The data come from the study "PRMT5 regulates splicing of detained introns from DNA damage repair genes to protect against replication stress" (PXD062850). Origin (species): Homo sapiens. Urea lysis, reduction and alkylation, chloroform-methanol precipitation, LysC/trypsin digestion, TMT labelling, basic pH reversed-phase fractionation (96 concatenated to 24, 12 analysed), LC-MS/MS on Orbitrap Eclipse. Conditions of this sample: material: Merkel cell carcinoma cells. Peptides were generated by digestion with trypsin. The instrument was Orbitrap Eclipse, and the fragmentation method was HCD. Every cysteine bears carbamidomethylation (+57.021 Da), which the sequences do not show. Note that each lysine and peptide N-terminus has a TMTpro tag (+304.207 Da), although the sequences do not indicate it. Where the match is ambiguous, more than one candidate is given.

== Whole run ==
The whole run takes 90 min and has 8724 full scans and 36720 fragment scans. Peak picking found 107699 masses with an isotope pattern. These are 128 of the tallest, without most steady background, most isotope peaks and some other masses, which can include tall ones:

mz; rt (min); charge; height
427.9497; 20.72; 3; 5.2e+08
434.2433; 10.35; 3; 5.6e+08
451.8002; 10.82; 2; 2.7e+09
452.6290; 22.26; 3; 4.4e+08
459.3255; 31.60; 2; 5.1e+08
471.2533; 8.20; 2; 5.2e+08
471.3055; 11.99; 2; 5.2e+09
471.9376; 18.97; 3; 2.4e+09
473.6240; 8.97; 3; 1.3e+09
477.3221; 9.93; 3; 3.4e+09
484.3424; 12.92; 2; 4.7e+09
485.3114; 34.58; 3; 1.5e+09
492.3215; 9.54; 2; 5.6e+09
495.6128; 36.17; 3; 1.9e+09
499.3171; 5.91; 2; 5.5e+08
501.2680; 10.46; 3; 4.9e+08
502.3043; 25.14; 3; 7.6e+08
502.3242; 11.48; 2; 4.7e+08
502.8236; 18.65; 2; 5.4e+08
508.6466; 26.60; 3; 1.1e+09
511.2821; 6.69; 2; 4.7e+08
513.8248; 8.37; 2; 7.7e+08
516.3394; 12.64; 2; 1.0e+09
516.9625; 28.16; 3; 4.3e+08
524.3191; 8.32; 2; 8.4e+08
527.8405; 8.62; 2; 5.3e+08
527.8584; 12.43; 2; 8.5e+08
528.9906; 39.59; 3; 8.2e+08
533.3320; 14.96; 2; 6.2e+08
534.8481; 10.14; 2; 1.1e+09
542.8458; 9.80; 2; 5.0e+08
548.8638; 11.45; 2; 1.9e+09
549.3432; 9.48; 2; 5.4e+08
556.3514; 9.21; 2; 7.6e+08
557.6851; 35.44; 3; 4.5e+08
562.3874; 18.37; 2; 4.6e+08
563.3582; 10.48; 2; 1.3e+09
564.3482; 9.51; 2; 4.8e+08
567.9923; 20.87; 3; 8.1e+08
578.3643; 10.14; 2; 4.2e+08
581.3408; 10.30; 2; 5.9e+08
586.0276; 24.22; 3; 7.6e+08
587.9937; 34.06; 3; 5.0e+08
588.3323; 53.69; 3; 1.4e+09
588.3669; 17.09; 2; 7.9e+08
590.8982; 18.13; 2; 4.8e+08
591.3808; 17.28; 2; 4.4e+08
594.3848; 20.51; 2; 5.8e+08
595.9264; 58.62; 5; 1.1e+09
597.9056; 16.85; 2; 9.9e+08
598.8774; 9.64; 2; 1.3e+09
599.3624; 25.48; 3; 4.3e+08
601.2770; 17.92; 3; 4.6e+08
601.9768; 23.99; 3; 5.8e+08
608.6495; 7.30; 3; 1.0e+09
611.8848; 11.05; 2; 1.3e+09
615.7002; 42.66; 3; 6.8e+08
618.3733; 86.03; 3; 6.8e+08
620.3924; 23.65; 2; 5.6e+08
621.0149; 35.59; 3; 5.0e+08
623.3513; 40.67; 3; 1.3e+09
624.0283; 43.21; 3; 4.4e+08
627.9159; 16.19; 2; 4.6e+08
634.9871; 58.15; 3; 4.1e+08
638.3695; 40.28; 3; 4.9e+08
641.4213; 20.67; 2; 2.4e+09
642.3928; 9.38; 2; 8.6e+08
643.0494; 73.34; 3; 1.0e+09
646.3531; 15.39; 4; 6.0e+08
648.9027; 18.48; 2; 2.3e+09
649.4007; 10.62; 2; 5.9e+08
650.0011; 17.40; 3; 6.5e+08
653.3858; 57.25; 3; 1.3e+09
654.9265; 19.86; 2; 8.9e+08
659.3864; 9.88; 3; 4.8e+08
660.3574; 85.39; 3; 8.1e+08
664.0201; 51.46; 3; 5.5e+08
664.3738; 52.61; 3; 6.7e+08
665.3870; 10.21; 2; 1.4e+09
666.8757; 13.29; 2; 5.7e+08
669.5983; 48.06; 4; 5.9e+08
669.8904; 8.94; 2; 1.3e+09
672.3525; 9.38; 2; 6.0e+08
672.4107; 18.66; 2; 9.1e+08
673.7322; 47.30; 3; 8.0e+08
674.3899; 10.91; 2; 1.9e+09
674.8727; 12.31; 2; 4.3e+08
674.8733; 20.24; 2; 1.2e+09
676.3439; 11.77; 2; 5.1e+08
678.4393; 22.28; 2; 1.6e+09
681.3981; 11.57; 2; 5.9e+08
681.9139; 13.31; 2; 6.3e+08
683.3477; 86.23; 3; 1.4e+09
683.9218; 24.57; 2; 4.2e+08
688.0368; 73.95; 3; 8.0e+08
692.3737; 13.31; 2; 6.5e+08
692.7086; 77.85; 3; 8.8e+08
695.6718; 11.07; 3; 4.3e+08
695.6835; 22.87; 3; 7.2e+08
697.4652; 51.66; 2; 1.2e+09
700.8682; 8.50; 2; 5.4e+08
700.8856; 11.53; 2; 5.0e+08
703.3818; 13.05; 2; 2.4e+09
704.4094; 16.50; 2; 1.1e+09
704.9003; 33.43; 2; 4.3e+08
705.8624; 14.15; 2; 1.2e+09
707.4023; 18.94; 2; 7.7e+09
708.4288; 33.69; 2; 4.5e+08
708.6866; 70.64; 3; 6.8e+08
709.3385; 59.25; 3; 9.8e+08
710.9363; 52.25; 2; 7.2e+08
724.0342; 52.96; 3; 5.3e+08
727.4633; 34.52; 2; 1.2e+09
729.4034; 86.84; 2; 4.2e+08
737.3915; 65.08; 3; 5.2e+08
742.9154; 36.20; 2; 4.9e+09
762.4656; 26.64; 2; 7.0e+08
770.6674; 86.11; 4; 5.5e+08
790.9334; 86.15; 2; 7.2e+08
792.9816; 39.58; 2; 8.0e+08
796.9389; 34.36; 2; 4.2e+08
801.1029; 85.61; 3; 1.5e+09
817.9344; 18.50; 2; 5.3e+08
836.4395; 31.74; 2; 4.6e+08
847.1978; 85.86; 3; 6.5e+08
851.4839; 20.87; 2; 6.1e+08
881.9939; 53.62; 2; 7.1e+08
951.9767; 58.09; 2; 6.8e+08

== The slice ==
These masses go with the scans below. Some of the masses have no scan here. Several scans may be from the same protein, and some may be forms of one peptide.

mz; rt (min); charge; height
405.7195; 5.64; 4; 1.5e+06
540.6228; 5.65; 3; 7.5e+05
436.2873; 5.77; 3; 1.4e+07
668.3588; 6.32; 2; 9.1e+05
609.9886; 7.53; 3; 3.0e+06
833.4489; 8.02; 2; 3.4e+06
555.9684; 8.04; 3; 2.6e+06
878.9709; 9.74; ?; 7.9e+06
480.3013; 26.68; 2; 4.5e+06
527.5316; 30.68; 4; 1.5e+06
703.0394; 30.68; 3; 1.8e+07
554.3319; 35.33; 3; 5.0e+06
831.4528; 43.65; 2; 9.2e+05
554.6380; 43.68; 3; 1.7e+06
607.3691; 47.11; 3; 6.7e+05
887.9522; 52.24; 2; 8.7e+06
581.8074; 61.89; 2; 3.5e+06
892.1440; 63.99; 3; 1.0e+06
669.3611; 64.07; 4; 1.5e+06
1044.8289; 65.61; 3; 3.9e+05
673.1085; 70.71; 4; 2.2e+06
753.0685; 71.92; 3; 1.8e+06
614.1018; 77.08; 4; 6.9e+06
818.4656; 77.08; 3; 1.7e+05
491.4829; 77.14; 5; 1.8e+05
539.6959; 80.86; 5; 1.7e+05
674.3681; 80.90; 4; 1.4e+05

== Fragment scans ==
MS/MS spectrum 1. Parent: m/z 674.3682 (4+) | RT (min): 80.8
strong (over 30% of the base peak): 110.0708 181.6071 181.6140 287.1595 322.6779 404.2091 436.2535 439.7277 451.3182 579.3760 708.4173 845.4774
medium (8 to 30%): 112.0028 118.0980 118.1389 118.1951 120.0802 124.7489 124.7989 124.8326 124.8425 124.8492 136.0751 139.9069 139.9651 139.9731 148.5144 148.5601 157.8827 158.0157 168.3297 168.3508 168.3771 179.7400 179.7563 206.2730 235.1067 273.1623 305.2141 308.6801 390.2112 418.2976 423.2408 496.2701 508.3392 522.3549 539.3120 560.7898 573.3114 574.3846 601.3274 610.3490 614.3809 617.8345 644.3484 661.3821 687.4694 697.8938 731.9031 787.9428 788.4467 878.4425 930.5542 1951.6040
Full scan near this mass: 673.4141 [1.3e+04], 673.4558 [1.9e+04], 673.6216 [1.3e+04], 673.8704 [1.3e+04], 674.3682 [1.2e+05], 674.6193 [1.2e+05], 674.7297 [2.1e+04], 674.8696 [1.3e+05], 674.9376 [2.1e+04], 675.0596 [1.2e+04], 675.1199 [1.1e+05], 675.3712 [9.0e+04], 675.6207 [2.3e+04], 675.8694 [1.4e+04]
Possible sequences:
  MHAYALELLFDQLHEGAK (prob. 0.99)
From: Protein-L-isoaspartate(D-aspartate) O-methyltransferase (PCMT1, P22061)
Explained peaks: 451.3182: y1 | 522.3549: y2 | 579.3760: y3 | 708.4173: y4 | 845.4774: y5 | 423.2408: y5++ | 601.3274: y8++ | 787.9428: y11++ | 436.2535: b1 | 573.3114: b2 | 287.1595: b2++ | 644.3484: b3 | 322.6779: b3++ | 404.2091: b4++ | 878.4425: b5 | 439.7277: b5++ | 496.2701: b6++ | 560.7898: b7++ | 235.1067: int AY | 110.0708: imm H | 120.0802: imm F | 136.0751: imm Y | 305.2141: whole tag | 788.4467: y11++ M+1

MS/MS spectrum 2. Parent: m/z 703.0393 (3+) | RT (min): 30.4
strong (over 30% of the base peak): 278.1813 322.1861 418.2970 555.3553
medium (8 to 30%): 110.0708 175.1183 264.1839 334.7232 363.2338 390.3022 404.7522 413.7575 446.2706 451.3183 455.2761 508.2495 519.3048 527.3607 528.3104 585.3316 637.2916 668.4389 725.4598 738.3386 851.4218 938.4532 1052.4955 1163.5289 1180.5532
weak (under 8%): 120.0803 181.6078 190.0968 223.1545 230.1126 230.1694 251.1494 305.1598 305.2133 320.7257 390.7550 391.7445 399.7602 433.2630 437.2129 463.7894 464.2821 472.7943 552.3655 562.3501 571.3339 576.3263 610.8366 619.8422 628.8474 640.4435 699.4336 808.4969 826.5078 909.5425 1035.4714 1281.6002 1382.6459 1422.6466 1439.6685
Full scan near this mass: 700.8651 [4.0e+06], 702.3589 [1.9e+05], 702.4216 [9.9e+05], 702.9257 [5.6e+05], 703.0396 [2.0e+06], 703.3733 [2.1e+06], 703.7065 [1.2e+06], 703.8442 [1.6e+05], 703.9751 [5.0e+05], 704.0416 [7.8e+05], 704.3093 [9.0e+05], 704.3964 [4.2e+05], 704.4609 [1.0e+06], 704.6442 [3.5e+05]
Possible sequences:
  LHLGTTQNSLTEADFR (prob. 0.99)
From: Vacuolar protein sorting-associated protein 4B (VPS4B, O75351)
Explained peaks: 175.1183: y1 | 322.1861: y2 | 437.2129: y3 | 508.2495: y4 | 637.2916: y5 | 738.3386: y6 | 851.4218: y7 | 938.4532: y8 | 1052.4955: y9 | 1180.5532: y10 | 1281.6002: y11 | 1382.6459: y12 | 1439.6685: y13 | 418.2970: b1 | 555.3553: b2 | 278.1813: b2++ | 668.4389: b3 | 334.7232: b3++ | 725.4598: b4 | 363.2338: b4++ | 826.5078: b5 | 413.7575: b5++ | 464.2821: b6++ | 528.3104: b7++ | 585.3316: b8++ | 628.8474: b9++ | 305.1598: y2-NH3 | 1035.4714: y9-NH3 | 1163.5289: y10-NH3 | 1422.6466: y13-NH3 | 808.4969: b5-H2O | 404.7522: b5-H2O++ | 909.5425: b6-H2O | 455.2761: b6-H2O++ | 519.3048: b7-H2O++ | 576.3263: b8-H2O++ | 619.8422: b9-H2O++ | 390.3022: a1 | 527.3607: a2 | 640.4435: a3 | 223.1545: int HL-CO | 230.1126: int TQ | 251.1494: int HL | 110.0708: imm H | 120.0803: imm F | 305.2133: whole tag

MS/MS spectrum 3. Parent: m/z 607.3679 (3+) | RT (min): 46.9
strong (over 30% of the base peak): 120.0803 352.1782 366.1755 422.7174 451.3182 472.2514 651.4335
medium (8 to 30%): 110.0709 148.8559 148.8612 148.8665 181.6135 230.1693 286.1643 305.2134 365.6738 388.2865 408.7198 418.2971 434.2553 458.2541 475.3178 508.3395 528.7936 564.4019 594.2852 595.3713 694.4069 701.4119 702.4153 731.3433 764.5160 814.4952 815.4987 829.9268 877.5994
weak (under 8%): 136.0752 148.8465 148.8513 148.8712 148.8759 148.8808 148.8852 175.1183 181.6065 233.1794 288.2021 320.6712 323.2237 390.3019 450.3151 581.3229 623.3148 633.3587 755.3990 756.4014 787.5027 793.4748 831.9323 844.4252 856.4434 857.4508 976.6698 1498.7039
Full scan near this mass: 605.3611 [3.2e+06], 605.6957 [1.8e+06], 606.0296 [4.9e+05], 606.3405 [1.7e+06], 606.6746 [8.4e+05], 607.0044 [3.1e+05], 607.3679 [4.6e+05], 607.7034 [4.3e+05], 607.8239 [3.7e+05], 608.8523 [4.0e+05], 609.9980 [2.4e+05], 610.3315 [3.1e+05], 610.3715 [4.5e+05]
Possible sequences:
  ECHLVILSLK (prob. 0.99)
From: Nucleolus and neural progenitor protein (NEPRO, Q6NW34)
Explained peaks: 451.3182: y1 | 564.4019: y2 | 651.4335: y3 | 764.5160: y4 | 877.5994: y5 | 976.6698: y6 | 434.2553: b1 | 594.2852: b2 | 731.3433: b3 | 366.1755: b3++ | 844.4252: b4 | 422.7174: b4++ | 472.2514: b5++ | 528.7936: b6++ | 110.0709: imm H | 305.2134: whole tag

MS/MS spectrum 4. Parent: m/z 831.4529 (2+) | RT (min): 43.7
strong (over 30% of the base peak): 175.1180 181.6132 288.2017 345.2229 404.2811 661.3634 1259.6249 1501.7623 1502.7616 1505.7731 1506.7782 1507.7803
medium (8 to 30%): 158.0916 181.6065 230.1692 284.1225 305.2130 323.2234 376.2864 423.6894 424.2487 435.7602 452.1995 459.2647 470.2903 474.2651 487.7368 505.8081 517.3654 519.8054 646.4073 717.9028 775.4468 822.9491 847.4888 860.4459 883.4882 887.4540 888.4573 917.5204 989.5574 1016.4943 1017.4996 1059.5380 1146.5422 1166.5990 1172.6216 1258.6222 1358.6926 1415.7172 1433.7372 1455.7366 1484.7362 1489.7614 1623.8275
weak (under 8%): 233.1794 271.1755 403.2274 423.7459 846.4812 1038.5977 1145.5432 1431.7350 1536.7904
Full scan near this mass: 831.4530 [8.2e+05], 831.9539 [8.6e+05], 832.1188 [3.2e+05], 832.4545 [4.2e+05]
Possible sequences:
  VLEEAAAAEEGLR (prob. 0.99)
From: Death-associated protein kinase 3 (DAPK3, O43293)
Explained peaks: 175.1180: y1 | 288.2017: y2 | 345.2229: y3 | 474.2651: y4 | 887.4540: y9 | 1016.4943: y10 | 1145.5432: y11 | 1258.6222: y12 | 404.2811: b1 | 517.3654: b2 | 646.4073: b3 | 775.4468: b4 | 846.4812: b5 | 917.5204: b6 | 158.0916: y1-NH3 | 271.1755: y2-NH3 | 376.2864: a1 | 305.2130: whole tag | 888.4573: y9 M+1

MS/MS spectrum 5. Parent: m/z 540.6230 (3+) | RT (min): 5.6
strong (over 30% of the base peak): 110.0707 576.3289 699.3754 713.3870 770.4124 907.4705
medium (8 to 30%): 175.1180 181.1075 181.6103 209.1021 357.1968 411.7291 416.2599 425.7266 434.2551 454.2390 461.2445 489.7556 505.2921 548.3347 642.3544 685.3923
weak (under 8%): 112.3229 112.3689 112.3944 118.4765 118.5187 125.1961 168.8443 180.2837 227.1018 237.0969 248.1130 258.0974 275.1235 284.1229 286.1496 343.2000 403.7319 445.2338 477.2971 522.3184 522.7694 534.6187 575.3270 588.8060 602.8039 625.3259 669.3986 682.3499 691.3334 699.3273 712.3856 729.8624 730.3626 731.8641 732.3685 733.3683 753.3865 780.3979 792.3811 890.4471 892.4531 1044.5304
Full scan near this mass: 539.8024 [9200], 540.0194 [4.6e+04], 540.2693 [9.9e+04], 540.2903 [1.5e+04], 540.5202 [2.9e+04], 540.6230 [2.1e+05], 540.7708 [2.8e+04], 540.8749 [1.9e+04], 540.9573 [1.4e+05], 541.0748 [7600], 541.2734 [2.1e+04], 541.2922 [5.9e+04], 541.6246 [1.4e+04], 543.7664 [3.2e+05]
Possible sequences:
  EAAHHAGPELQR (prob. 0.99)
From: Sodium bicarbonate cotransporter 3 (SLC4A7, Q9Y6M7)
Explained peaks: 175.1180: y1 | 416.2599: y3 | 642.3544: y5 | 699.3754: y6 | 770.4124: y7 | 907.4705: y8 | 454.2390: y8++ | 1044.5304: y9 | 522.7694: y9++ | 434.2551: b1 | 505.2921: b2 | 576.3289: b3 | 713.3870: b4 | 357.1968: b4++ | 425.7266: b5++ | 461.2445: b6++ | 489.7556: b7++ | 602.8039: b9++ | 286.1496: y2-NH3 | 625.3259: y5-NH3 | 682.3499: y6-NH3 | 753.3865: y7-NH3 | 890.4471: y8-NH3 | 445.2338: y8-H2O++ | 477.2971: a2 | 548.3347: a3 | 685.3923: a4 | 534.6187: precursor-H2O+++ | 181.1075: int AH-CO | 209.1021: int AH | 227.1018: int PE | 275.1235: int HH | 284.1229: int GPE | 110.0707: imm H

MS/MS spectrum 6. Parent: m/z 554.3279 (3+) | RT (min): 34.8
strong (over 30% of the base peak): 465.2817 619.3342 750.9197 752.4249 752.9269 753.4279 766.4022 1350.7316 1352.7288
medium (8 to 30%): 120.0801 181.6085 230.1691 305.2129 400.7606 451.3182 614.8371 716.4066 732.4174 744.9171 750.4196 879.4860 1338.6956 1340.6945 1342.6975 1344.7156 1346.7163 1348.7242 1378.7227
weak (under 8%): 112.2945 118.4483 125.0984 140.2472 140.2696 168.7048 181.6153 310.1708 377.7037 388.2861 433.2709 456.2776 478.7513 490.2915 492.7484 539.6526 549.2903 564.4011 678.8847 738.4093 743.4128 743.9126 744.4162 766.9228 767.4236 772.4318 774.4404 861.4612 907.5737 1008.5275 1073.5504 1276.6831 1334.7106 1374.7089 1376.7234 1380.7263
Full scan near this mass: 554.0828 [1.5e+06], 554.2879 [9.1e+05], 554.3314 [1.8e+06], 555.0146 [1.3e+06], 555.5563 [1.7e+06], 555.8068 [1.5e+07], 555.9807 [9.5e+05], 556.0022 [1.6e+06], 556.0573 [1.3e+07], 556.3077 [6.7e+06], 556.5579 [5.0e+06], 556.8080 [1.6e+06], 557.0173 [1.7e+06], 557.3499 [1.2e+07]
Possible sequences: no confident match

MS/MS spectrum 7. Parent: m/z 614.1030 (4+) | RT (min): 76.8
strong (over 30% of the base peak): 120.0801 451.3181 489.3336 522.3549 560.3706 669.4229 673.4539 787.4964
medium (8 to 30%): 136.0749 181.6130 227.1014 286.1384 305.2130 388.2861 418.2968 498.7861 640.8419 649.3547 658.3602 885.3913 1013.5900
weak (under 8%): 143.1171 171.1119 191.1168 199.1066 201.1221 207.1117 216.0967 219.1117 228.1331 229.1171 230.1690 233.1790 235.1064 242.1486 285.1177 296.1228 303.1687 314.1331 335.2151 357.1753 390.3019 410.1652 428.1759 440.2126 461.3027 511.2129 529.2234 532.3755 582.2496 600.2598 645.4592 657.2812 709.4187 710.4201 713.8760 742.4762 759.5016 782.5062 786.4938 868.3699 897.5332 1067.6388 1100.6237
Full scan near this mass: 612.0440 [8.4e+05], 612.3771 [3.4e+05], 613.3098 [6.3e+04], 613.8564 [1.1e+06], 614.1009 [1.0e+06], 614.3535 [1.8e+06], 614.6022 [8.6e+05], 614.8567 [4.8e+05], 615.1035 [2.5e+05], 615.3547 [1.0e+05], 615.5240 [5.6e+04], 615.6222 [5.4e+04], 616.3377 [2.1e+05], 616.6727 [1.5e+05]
Possible sequences:
  LAALNPESNTAGLDIFAK (prob. 0.99)
From: Chloride intracellular channel protein 1 (CLIC1, O00299)
Explained peaks: 451.3181: y1 | 522.3549: y2 | 669.4229: y3 | 335.2151: y3++ | 782.5062: y4 | 897.5332: y5 | 1067.6388: y7 | 418.2968: b1 | 489.3336: b2 | 560.3706: b3 | 673.4539: b4 | 787.4964: b5 | 1013.5900: b7 | 1100.6237: b8 | 390.3019: a1 | 532.3755: a3 | 645.4592: a4 | 759.5016: a5 | 143.1171: int GL-CO | 171.1119: int GL | 191.1168: int FA-CO | 199.1066: int PE-CO | 201.1221: int LD-CO | 216.0967: int NT | 219.1117: int FA | 227.1014: int PE | 228.1331: int LN | 229.1171: int LD | 242.1486: int AGL | 286.1384: int GLD | 296.1228: int PES-H2O | 314.1331: int PES | 357.1753: int AGLD | 428.1759: int NPES | 529.2234: int PESNT | 600.2598: int PESNTA | 120.0801: imm F | 305.2130: whole tag

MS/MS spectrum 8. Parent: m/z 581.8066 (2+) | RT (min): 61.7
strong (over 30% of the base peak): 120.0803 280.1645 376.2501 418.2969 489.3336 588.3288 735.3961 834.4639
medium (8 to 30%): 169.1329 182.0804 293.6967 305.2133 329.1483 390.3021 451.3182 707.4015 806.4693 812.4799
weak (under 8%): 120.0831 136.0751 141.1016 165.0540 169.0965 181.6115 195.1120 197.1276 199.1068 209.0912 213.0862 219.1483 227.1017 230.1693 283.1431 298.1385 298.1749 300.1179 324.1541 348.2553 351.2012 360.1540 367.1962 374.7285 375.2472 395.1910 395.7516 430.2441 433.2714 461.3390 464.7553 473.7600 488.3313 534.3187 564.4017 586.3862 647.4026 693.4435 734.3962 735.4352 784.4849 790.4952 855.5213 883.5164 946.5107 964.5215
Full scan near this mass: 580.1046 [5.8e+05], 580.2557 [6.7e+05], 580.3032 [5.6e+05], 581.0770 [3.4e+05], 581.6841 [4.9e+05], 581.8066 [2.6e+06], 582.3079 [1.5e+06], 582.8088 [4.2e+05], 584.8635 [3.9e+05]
Possible sequences:
  APDFVFY (prob. 0.95)
From: Ezrin (EZR, P15311) (or a close relative)
Explained peaks: 182.0804: y1 | 329.1483: y2 | 376.2501: b1 | 588.3288: b3 | 735.3961: b4 | 834.4639: b5 | 348.2553: a1 | 707.4015: a4 | 806.4693: a5 | 213.0862: int PD | 360.1540: int PDF | 120.0803: imm F | 136.0751: imm Y | 305.2133: whole tag

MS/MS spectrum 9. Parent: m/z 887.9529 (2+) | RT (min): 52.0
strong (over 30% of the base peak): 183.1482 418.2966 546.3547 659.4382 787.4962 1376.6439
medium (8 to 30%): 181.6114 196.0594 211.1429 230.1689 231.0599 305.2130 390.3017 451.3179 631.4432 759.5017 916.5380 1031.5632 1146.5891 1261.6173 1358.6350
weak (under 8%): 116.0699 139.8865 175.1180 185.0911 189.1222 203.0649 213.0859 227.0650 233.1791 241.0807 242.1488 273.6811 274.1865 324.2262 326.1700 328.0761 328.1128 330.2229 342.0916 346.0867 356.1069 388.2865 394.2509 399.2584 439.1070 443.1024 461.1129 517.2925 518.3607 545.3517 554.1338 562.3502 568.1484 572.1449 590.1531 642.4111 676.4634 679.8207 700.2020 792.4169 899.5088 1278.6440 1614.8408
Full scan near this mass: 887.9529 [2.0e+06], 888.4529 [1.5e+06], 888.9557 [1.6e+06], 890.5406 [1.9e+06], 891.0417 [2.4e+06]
Possible sequences:
  LQLQEDDDDPLIG (prob. 0.99)
From: Bis(5'-adenosyl)-triphosphatase ENPP4 (ENPP4, Q9Y6X5)
Explained peaks: 189.1222: y2 | 399.2584: y4 | 418.2966: b1 | 546.3547: b2 | 659.4382: b3 | 787.4962: b4 | 916.5380: b5 | 1031.5632: b6 | 1146.5891: b7 | 1261.6173: b8 | 1376.6439: b9 | 642.4111: b3-NH3 | 899.5088: b5-NH3 | 1358.6350: b9-H2O | 390.3017: a1 | 518.3607: a2 | 631.4432: a3 | 759.5017: a4 | 183.1482: int PL-CO | 185.0911: int DP-CO | 203.0649: int DD-CO | 211.1429: int PL | 213.0859: int DP | 231.0599: int DD | 242.1488: int QL | 324.2262: int PLI | 326.1700: int DPL | 328.1128: int DDP | 346.0867: int DDD | 461.1129: int DDDD | 305.2130: whole tag

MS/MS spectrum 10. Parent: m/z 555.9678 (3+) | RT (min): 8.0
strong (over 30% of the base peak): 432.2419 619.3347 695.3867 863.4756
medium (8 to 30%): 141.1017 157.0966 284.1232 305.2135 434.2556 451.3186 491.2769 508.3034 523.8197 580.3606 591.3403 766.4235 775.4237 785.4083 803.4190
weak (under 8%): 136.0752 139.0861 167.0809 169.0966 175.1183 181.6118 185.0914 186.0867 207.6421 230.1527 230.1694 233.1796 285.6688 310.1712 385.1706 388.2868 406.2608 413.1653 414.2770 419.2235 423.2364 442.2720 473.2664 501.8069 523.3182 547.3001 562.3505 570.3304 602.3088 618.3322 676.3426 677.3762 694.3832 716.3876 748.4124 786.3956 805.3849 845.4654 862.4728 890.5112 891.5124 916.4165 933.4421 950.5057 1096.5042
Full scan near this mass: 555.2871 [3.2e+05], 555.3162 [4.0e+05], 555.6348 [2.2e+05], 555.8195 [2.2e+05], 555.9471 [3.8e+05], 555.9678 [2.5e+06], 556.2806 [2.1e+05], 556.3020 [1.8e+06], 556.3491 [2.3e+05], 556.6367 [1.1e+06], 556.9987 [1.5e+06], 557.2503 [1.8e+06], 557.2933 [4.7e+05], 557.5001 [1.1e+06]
Possible sequences:
  EGQPSPADEK (prob. 0.99)
From: Vacuolar protein sorting-associated protein 4B (VPS4B, O75351)
Explained peaks: 451.3186: y1 | 580.3606: y2 | 695.3867: y3 | 766.4235: y4 | 863.4756: y5 | 432.2419: y5++ | 950.5057: y6 | 434.2556: b1 | 491.2769: b2 | 619.3347: b3 | 716.3876: b4 | 803.4190: b5 | 562.3505: y2-H2O | 677.3762: y3-H2O | 748.4124: y4-H2O | 845.4654: y5-H2O | 423.2364: y5-H2O++ | 473.2664: b2-H2O | 602.3088: b3-NH3 | 785.4083: b5-H2O | 786.3956: b5-NH3 | 406.2608: a1 | 591.3403: a3 | 775.4237: a5 | 141.1017: int PA-CO | 157.0966: int PS-CO | 167.0809: int PS-H2O | 169.0966: int PA | 185.0914: int PS | 186.0867: int GQ | 284.1232: int PAD | 413.1653: int PADE | 305.2135: whole tag

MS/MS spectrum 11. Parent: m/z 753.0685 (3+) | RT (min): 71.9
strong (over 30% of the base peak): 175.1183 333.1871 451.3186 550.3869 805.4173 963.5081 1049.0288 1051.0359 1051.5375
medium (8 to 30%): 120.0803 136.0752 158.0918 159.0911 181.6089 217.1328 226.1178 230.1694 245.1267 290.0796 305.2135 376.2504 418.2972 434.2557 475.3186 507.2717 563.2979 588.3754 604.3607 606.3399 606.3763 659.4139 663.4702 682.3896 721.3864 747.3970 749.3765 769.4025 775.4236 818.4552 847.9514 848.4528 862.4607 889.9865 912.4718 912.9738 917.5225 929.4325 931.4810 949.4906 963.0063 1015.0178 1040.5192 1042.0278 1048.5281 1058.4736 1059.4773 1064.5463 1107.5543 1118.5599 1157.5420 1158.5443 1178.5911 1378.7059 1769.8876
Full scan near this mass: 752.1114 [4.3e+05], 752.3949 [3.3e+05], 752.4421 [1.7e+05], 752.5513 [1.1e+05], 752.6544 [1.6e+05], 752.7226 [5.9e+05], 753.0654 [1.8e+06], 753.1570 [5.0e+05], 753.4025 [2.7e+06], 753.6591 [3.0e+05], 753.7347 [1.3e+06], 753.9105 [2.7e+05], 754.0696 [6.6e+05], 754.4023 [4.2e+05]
Possible sequences:
  EEWISLAYRPFLDASR (prob. 0.99)
From: Alpha-1,2-mannosyltransferase ALG9 (ALG9, Q9H6U8)
Explained peaks: 175.1183: y1 | 333.1871: y3 | 805.4173: y7 | 847.9514: y14++ | 912.4718: y15++ | 434.2557: b1 | 563.2979: b2 | 749.3765: b3 | 862.4607: b4 | 949.4906: b5 | 775.4236: b10++ | 963.0063: b13++ | 158.0918: y1-NH3 | 245.1267: y2-NH3 | 1107.5543: y9-NH3 | 1178.5911: y10-NH3 | 1378.7059: y12-NH3 | 931.4810: b5-H2O | 721.3864: a3 | 747.3970: precursor-NH3+++ | 120.0803: imm F | 136.0752: imm Y | 159.0911: imm W | 305.2135: whole tag | 848.4528: y14++ M+1 | 912.9738: y15++ M+1 | 963.5081: b13++ M+1
Likely also present: SDVYCEVCEFLVK (3+), giving 451.3186: y1 | 507.2717: b2 | 550.3869: y2 | 606.3399: b3 | 663.4702: y3 | 769.4025: b4 | 929.4325: b5 | 1058.4736: b6 | 1157.5420: b7

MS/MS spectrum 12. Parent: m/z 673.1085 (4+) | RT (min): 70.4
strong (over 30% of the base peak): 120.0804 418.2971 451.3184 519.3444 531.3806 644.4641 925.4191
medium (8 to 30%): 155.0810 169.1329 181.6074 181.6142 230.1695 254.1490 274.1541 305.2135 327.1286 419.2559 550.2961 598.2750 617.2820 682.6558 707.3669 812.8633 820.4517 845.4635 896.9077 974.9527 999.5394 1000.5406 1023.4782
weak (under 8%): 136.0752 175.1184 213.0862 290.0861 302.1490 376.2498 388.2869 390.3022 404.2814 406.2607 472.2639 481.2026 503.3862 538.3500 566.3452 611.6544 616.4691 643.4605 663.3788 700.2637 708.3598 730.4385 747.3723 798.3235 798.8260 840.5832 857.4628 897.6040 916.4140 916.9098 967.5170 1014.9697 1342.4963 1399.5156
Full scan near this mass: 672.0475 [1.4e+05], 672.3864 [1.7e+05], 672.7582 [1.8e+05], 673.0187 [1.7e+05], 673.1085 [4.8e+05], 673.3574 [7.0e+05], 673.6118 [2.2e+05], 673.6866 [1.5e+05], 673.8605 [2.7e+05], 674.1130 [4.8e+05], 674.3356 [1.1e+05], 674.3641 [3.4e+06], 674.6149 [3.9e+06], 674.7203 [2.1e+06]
Possible sequences:
  LILPVGPAGGNQMLEQYDK plus a calcium ion in place of two protons (+37.947 Da), site not determined (prob. 0.90)
From: Protein-L-isoaspartate(D-aspartate) O-methyltransferase (PCMT1, P22061)
Explained peaks: 451.3184: y1 | 566.3452: y2 | 857.4628: y4 | 812.8633: y11++ | 896.9077: y13++ | 925.4191: y14++ | 974.9527: y15++ | 1023.4782: y16++ | 418.2971: b1 | 531.3806: b2 | 644.4641: b3 | 840.5832: b5 | 897.6040: b6 | 916.4140: y14-H2O++ | 916.9098: y14-NH3++ | 1014.9697: y16-NH3++ | 390.3022: a1 | 503.3862: a2 | 616.4691: a3 | 155.0810: int GP | 254.1490: int PVG | 136.0752: imm Y | 305.2135: whole tag

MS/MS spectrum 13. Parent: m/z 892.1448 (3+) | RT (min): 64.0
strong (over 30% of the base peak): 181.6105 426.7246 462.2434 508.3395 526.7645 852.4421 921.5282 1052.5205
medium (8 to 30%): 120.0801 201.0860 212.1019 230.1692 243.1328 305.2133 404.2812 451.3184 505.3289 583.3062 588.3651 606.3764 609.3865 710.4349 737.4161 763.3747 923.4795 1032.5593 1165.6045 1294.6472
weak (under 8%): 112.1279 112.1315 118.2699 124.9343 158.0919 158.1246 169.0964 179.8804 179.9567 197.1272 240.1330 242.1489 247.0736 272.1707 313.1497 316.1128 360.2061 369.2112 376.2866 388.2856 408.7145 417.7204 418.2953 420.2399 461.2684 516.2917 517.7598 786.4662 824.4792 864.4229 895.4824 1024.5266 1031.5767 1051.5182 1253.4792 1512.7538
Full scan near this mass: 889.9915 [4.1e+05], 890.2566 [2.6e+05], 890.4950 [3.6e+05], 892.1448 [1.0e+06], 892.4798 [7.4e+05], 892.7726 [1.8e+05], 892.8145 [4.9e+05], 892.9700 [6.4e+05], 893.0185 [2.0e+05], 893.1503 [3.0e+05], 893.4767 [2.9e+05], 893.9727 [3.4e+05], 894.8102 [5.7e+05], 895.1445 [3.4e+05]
Possible sequences:
  VTTMDAELEFAIQPNTTGK (prob. 0.99)
From: Ezrin (EZR, P15311) (or a close relative)
Explained peaks: 451.3184: y1 | 508.3395: y2 | 609.3865: y3 | 710.4349: y4 | 824.4792: y5 | 921.5282: y6 | 461.2684: y6++ | 404.2812: b1 | 505.3289: b2 | 606.3764: b3 | 737.4161: b4 | 852.4421: b5 | 923.4795: b6 | 1052.5205: b7 | 1165.6045: b8 | 1294.6472: b9 | 1512.7538: b11 | 1031.5767: y7-H2O | 1032.5593: y7-NH3 | 516.2917: y7-H2O++ | 588.3651: b3-H2O | 376.2866: a1 | 895.4824: a6 | 1024.5266: a7 | 201.0860: int AE | 212.1019: int PN | 242.1489: int IQ | 243.1328: int EL | 247.0736: int MD | 313.1497: int PNT | 316.1128: int DAE | 120.0801: imm F | 305.2133: whole tag

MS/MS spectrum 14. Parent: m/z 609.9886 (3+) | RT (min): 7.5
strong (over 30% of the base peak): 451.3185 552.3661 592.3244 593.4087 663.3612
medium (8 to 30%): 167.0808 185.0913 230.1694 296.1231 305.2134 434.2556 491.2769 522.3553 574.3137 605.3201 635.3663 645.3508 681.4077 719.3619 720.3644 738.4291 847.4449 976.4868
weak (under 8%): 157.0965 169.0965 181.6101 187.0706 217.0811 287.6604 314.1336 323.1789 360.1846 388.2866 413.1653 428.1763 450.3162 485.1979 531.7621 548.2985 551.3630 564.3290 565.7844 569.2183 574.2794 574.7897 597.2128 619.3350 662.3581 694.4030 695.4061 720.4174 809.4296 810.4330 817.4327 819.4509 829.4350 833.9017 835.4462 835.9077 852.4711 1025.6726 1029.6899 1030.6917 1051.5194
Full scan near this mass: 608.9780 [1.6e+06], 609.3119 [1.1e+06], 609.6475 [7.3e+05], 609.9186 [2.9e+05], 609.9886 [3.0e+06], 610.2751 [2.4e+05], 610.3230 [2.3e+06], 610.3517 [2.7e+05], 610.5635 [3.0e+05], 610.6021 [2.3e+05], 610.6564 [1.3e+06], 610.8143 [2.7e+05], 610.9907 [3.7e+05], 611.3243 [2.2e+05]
Possible sequences:
  EGTAPSENGETK (prob. 0.99)
From: High mobility group nucleosome-binding domain-containing protein 3 (HMGN3, Q15651)
Explained peaks: 451.3185: y1 | 552.3661: y2 | 681.4077: y3 | 738.4291: y4 | 852.4711: y5 | 434.2556: b1 | 491.2769: b2 | 592.3244: b3 | 663.3612: b4 | 847.4449: b6 | 976.4868: b7 | 720.4174: y4-H2O | 835.4462: y5-NH3 | 1051.5194: y7-NH3 | 574.7897: y8-NH3++ | 574.3137: b3-H2O | 645.3508: b4-H2O | 829.4350: b6-H2O | 564.3290: a3 | 635.3663: a4 | 819.4509: a6 | 157.0965: int PS-CO | 167.0808: int PS-H2O | 169.0965: int AP | 185.0913: int PS | 187.0706: int GE | 217.0811: int SE | 296.1231: int PSE-H2O | 314.1336: int PSE | 428.1763: int PSEN | 485.1979: int PSENG | 305.2134: whole tag

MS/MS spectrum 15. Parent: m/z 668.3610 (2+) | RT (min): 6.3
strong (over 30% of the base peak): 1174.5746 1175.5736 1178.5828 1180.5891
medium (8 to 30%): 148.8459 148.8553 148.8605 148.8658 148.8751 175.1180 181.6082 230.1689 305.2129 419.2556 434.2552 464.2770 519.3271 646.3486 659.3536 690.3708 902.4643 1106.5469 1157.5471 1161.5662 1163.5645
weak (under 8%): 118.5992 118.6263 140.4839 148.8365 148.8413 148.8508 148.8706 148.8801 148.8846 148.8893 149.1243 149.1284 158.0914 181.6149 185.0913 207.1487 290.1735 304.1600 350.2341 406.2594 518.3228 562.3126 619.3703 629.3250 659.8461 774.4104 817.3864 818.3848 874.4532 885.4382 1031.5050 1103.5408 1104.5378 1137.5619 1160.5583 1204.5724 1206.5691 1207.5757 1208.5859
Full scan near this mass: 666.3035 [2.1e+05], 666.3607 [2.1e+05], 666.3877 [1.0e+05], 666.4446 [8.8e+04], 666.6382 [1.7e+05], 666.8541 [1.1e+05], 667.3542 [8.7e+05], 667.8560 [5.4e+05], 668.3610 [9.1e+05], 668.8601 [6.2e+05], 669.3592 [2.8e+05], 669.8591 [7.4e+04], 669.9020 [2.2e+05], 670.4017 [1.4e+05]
Possible sequences:
  EQQPSVTSR (prob. 0.99)
From: DnaJ homolog subfamily B member 2 (DNAJB2, P25686)
Explained peaks: 175.1180: y1 | 646.3486: y6 | 774.4104: y7 | 902.4643: y8 | 434.2552: b1 | 562.3126: b2 | 690.3708: b3 | 874.4532: b5 | 158.0914: y1-NH3 | 629.3250: y6-NH3 | 885.4382: y8-NH3 | 406.2594: a1 | 659.3536: precursor-H2O++ | 659.8461: precursor-NH3++ | 305.2129: whole tag

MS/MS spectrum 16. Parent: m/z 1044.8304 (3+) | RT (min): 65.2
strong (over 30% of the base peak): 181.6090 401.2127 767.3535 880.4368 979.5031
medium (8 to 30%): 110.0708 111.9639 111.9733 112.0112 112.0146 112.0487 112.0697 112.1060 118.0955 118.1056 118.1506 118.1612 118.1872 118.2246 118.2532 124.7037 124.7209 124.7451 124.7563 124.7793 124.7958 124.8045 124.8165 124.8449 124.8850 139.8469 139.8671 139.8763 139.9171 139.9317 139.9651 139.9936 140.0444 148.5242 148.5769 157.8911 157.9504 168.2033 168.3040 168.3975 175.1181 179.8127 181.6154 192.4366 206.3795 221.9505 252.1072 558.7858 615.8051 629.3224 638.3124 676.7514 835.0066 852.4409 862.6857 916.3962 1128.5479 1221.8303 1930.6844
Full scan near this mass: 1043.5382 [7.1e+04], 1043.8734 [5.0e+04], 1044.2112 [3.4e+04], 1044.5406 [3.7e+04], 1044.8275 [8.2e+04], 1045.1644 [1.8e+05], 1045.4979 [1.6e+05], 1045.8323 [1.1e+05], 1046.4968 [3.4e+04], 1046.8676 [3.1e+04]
Possible sequences:
  MSDEIVHNLDGCEISLVGDDLDPER (prob. 0.90)
From: Calsyntenin-3 (CLSTN3, Q9BQT9)
Explained peaks: 175.1181: y1 | 401.2127: y3 | 629.3224: y5 | 916.3962: y8 | 1128.5479: y10 | 638.3124: b3 | 767.3535: b4 | 880.4368: b5 | 979.5031: b6 | 558.7858: b7++ | 615.8051: b8++ | 852.4409: a5 | 110.0708: imm H

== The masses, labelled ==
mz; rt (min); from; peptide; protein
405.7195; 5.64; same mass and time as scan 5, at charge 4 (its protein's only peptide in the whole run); EAAHHAGPELQR; SLC4A7 (rests on one peptide)
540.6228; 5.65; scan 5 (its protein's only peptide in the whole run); EAAHHAGPELQR; SLC4A7 (rests on one peptide)
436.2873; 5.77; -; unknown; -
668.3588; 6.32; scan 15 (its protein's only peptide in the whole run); EQQPSVTSR; DNAJB2 (rests on one peptide)
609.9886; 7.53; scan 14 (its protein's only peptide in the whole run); EGTAPSENGETK; HMGN3 (rests on one peptide)
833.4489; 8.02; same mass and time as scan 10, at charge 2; EGQPSPADEK; VPS4B
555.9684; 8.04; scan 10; EGQPSPADEK; VPS4B
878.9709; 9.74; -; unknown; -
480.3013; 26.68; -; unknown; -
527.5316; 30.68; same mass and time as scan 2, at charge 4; LHLGTTQNSLTEADFR; VPS4B
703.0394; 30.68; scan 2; LHLGTTQNSLTEADFR; VPS4B
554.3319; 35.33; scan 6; unknown; -
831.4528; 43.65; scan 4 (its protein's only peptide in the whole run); VLEEAAAAEEGLR; DAPK3 (rests on one peptide)
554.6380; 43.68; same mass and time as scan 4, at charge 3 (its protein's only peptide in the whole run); VLEEAAAAEEGLR; DAPK3 (rests on one peptide)
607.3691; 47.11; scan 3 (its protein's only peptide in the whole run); ECHLVILSLK; NEPRO (rests on one peptide)
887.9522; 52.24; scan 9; LQLQEDDDDPLIG; ENPP4
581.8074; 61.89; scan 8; APDFVFY; EZR (or a close relative)
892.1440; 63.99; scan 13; VTTMDAELEFAIQPNTTGK; EZR (or a close relative)
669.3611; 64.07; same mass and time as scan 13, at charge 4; VTTMDAELEFAIQPNTTGK; EZR (or a close relative)
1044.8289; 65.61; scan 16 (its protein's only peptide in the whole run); MSDEIVHNLDGCEISLVGDDLDPER; CLSTN3 (rests on one peptide)
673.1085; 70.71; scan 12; LILPVGPAGGNQMLEQYDK plus a calcium ion in place of two protons (+37.947 Da), site not determined; PCMT1
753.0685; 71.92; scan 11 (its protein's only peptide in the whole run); EEWISLAYRPFLDASR; ALG9 (rests on one peptide)
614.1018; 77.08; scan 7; LAALNPESNTAGLDIFAK; CLIC1
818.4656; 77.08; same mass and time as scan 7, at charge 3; LAALNPESNTAGLDIFAK; CLIC1
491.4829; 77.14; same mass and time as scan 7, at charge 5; LAALNPESNTAGLDIFAK; CLIC1
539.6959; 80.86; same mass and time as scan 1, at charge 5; MHAYALELLFDQLHEGAK; PCMT1
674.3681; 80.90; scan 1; MHAYALELLFDQLHEGAK; PCMT1

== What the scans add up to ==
- Scans 1 and 12: 2 peptides of Protein-L-isoaspartate(D-aspartate) O-methyltransferase (PCMT1, P22061). These scans cover residues 64-81 and 179-197 of its 227 residues.
- Scans 2 and 10: 2 peptides of Vacuolar protein sorting-associated protein 4B (VPS4B, O75351). These scans cover residues 89-98 and 312-327 of its 444 residues.
- Scans 8 and 13: 2 peptides of Ezrin (EZR, P15311). These scans cover residues 9-27 and 264-270 of its 586 residues. Each could also come from a close relative.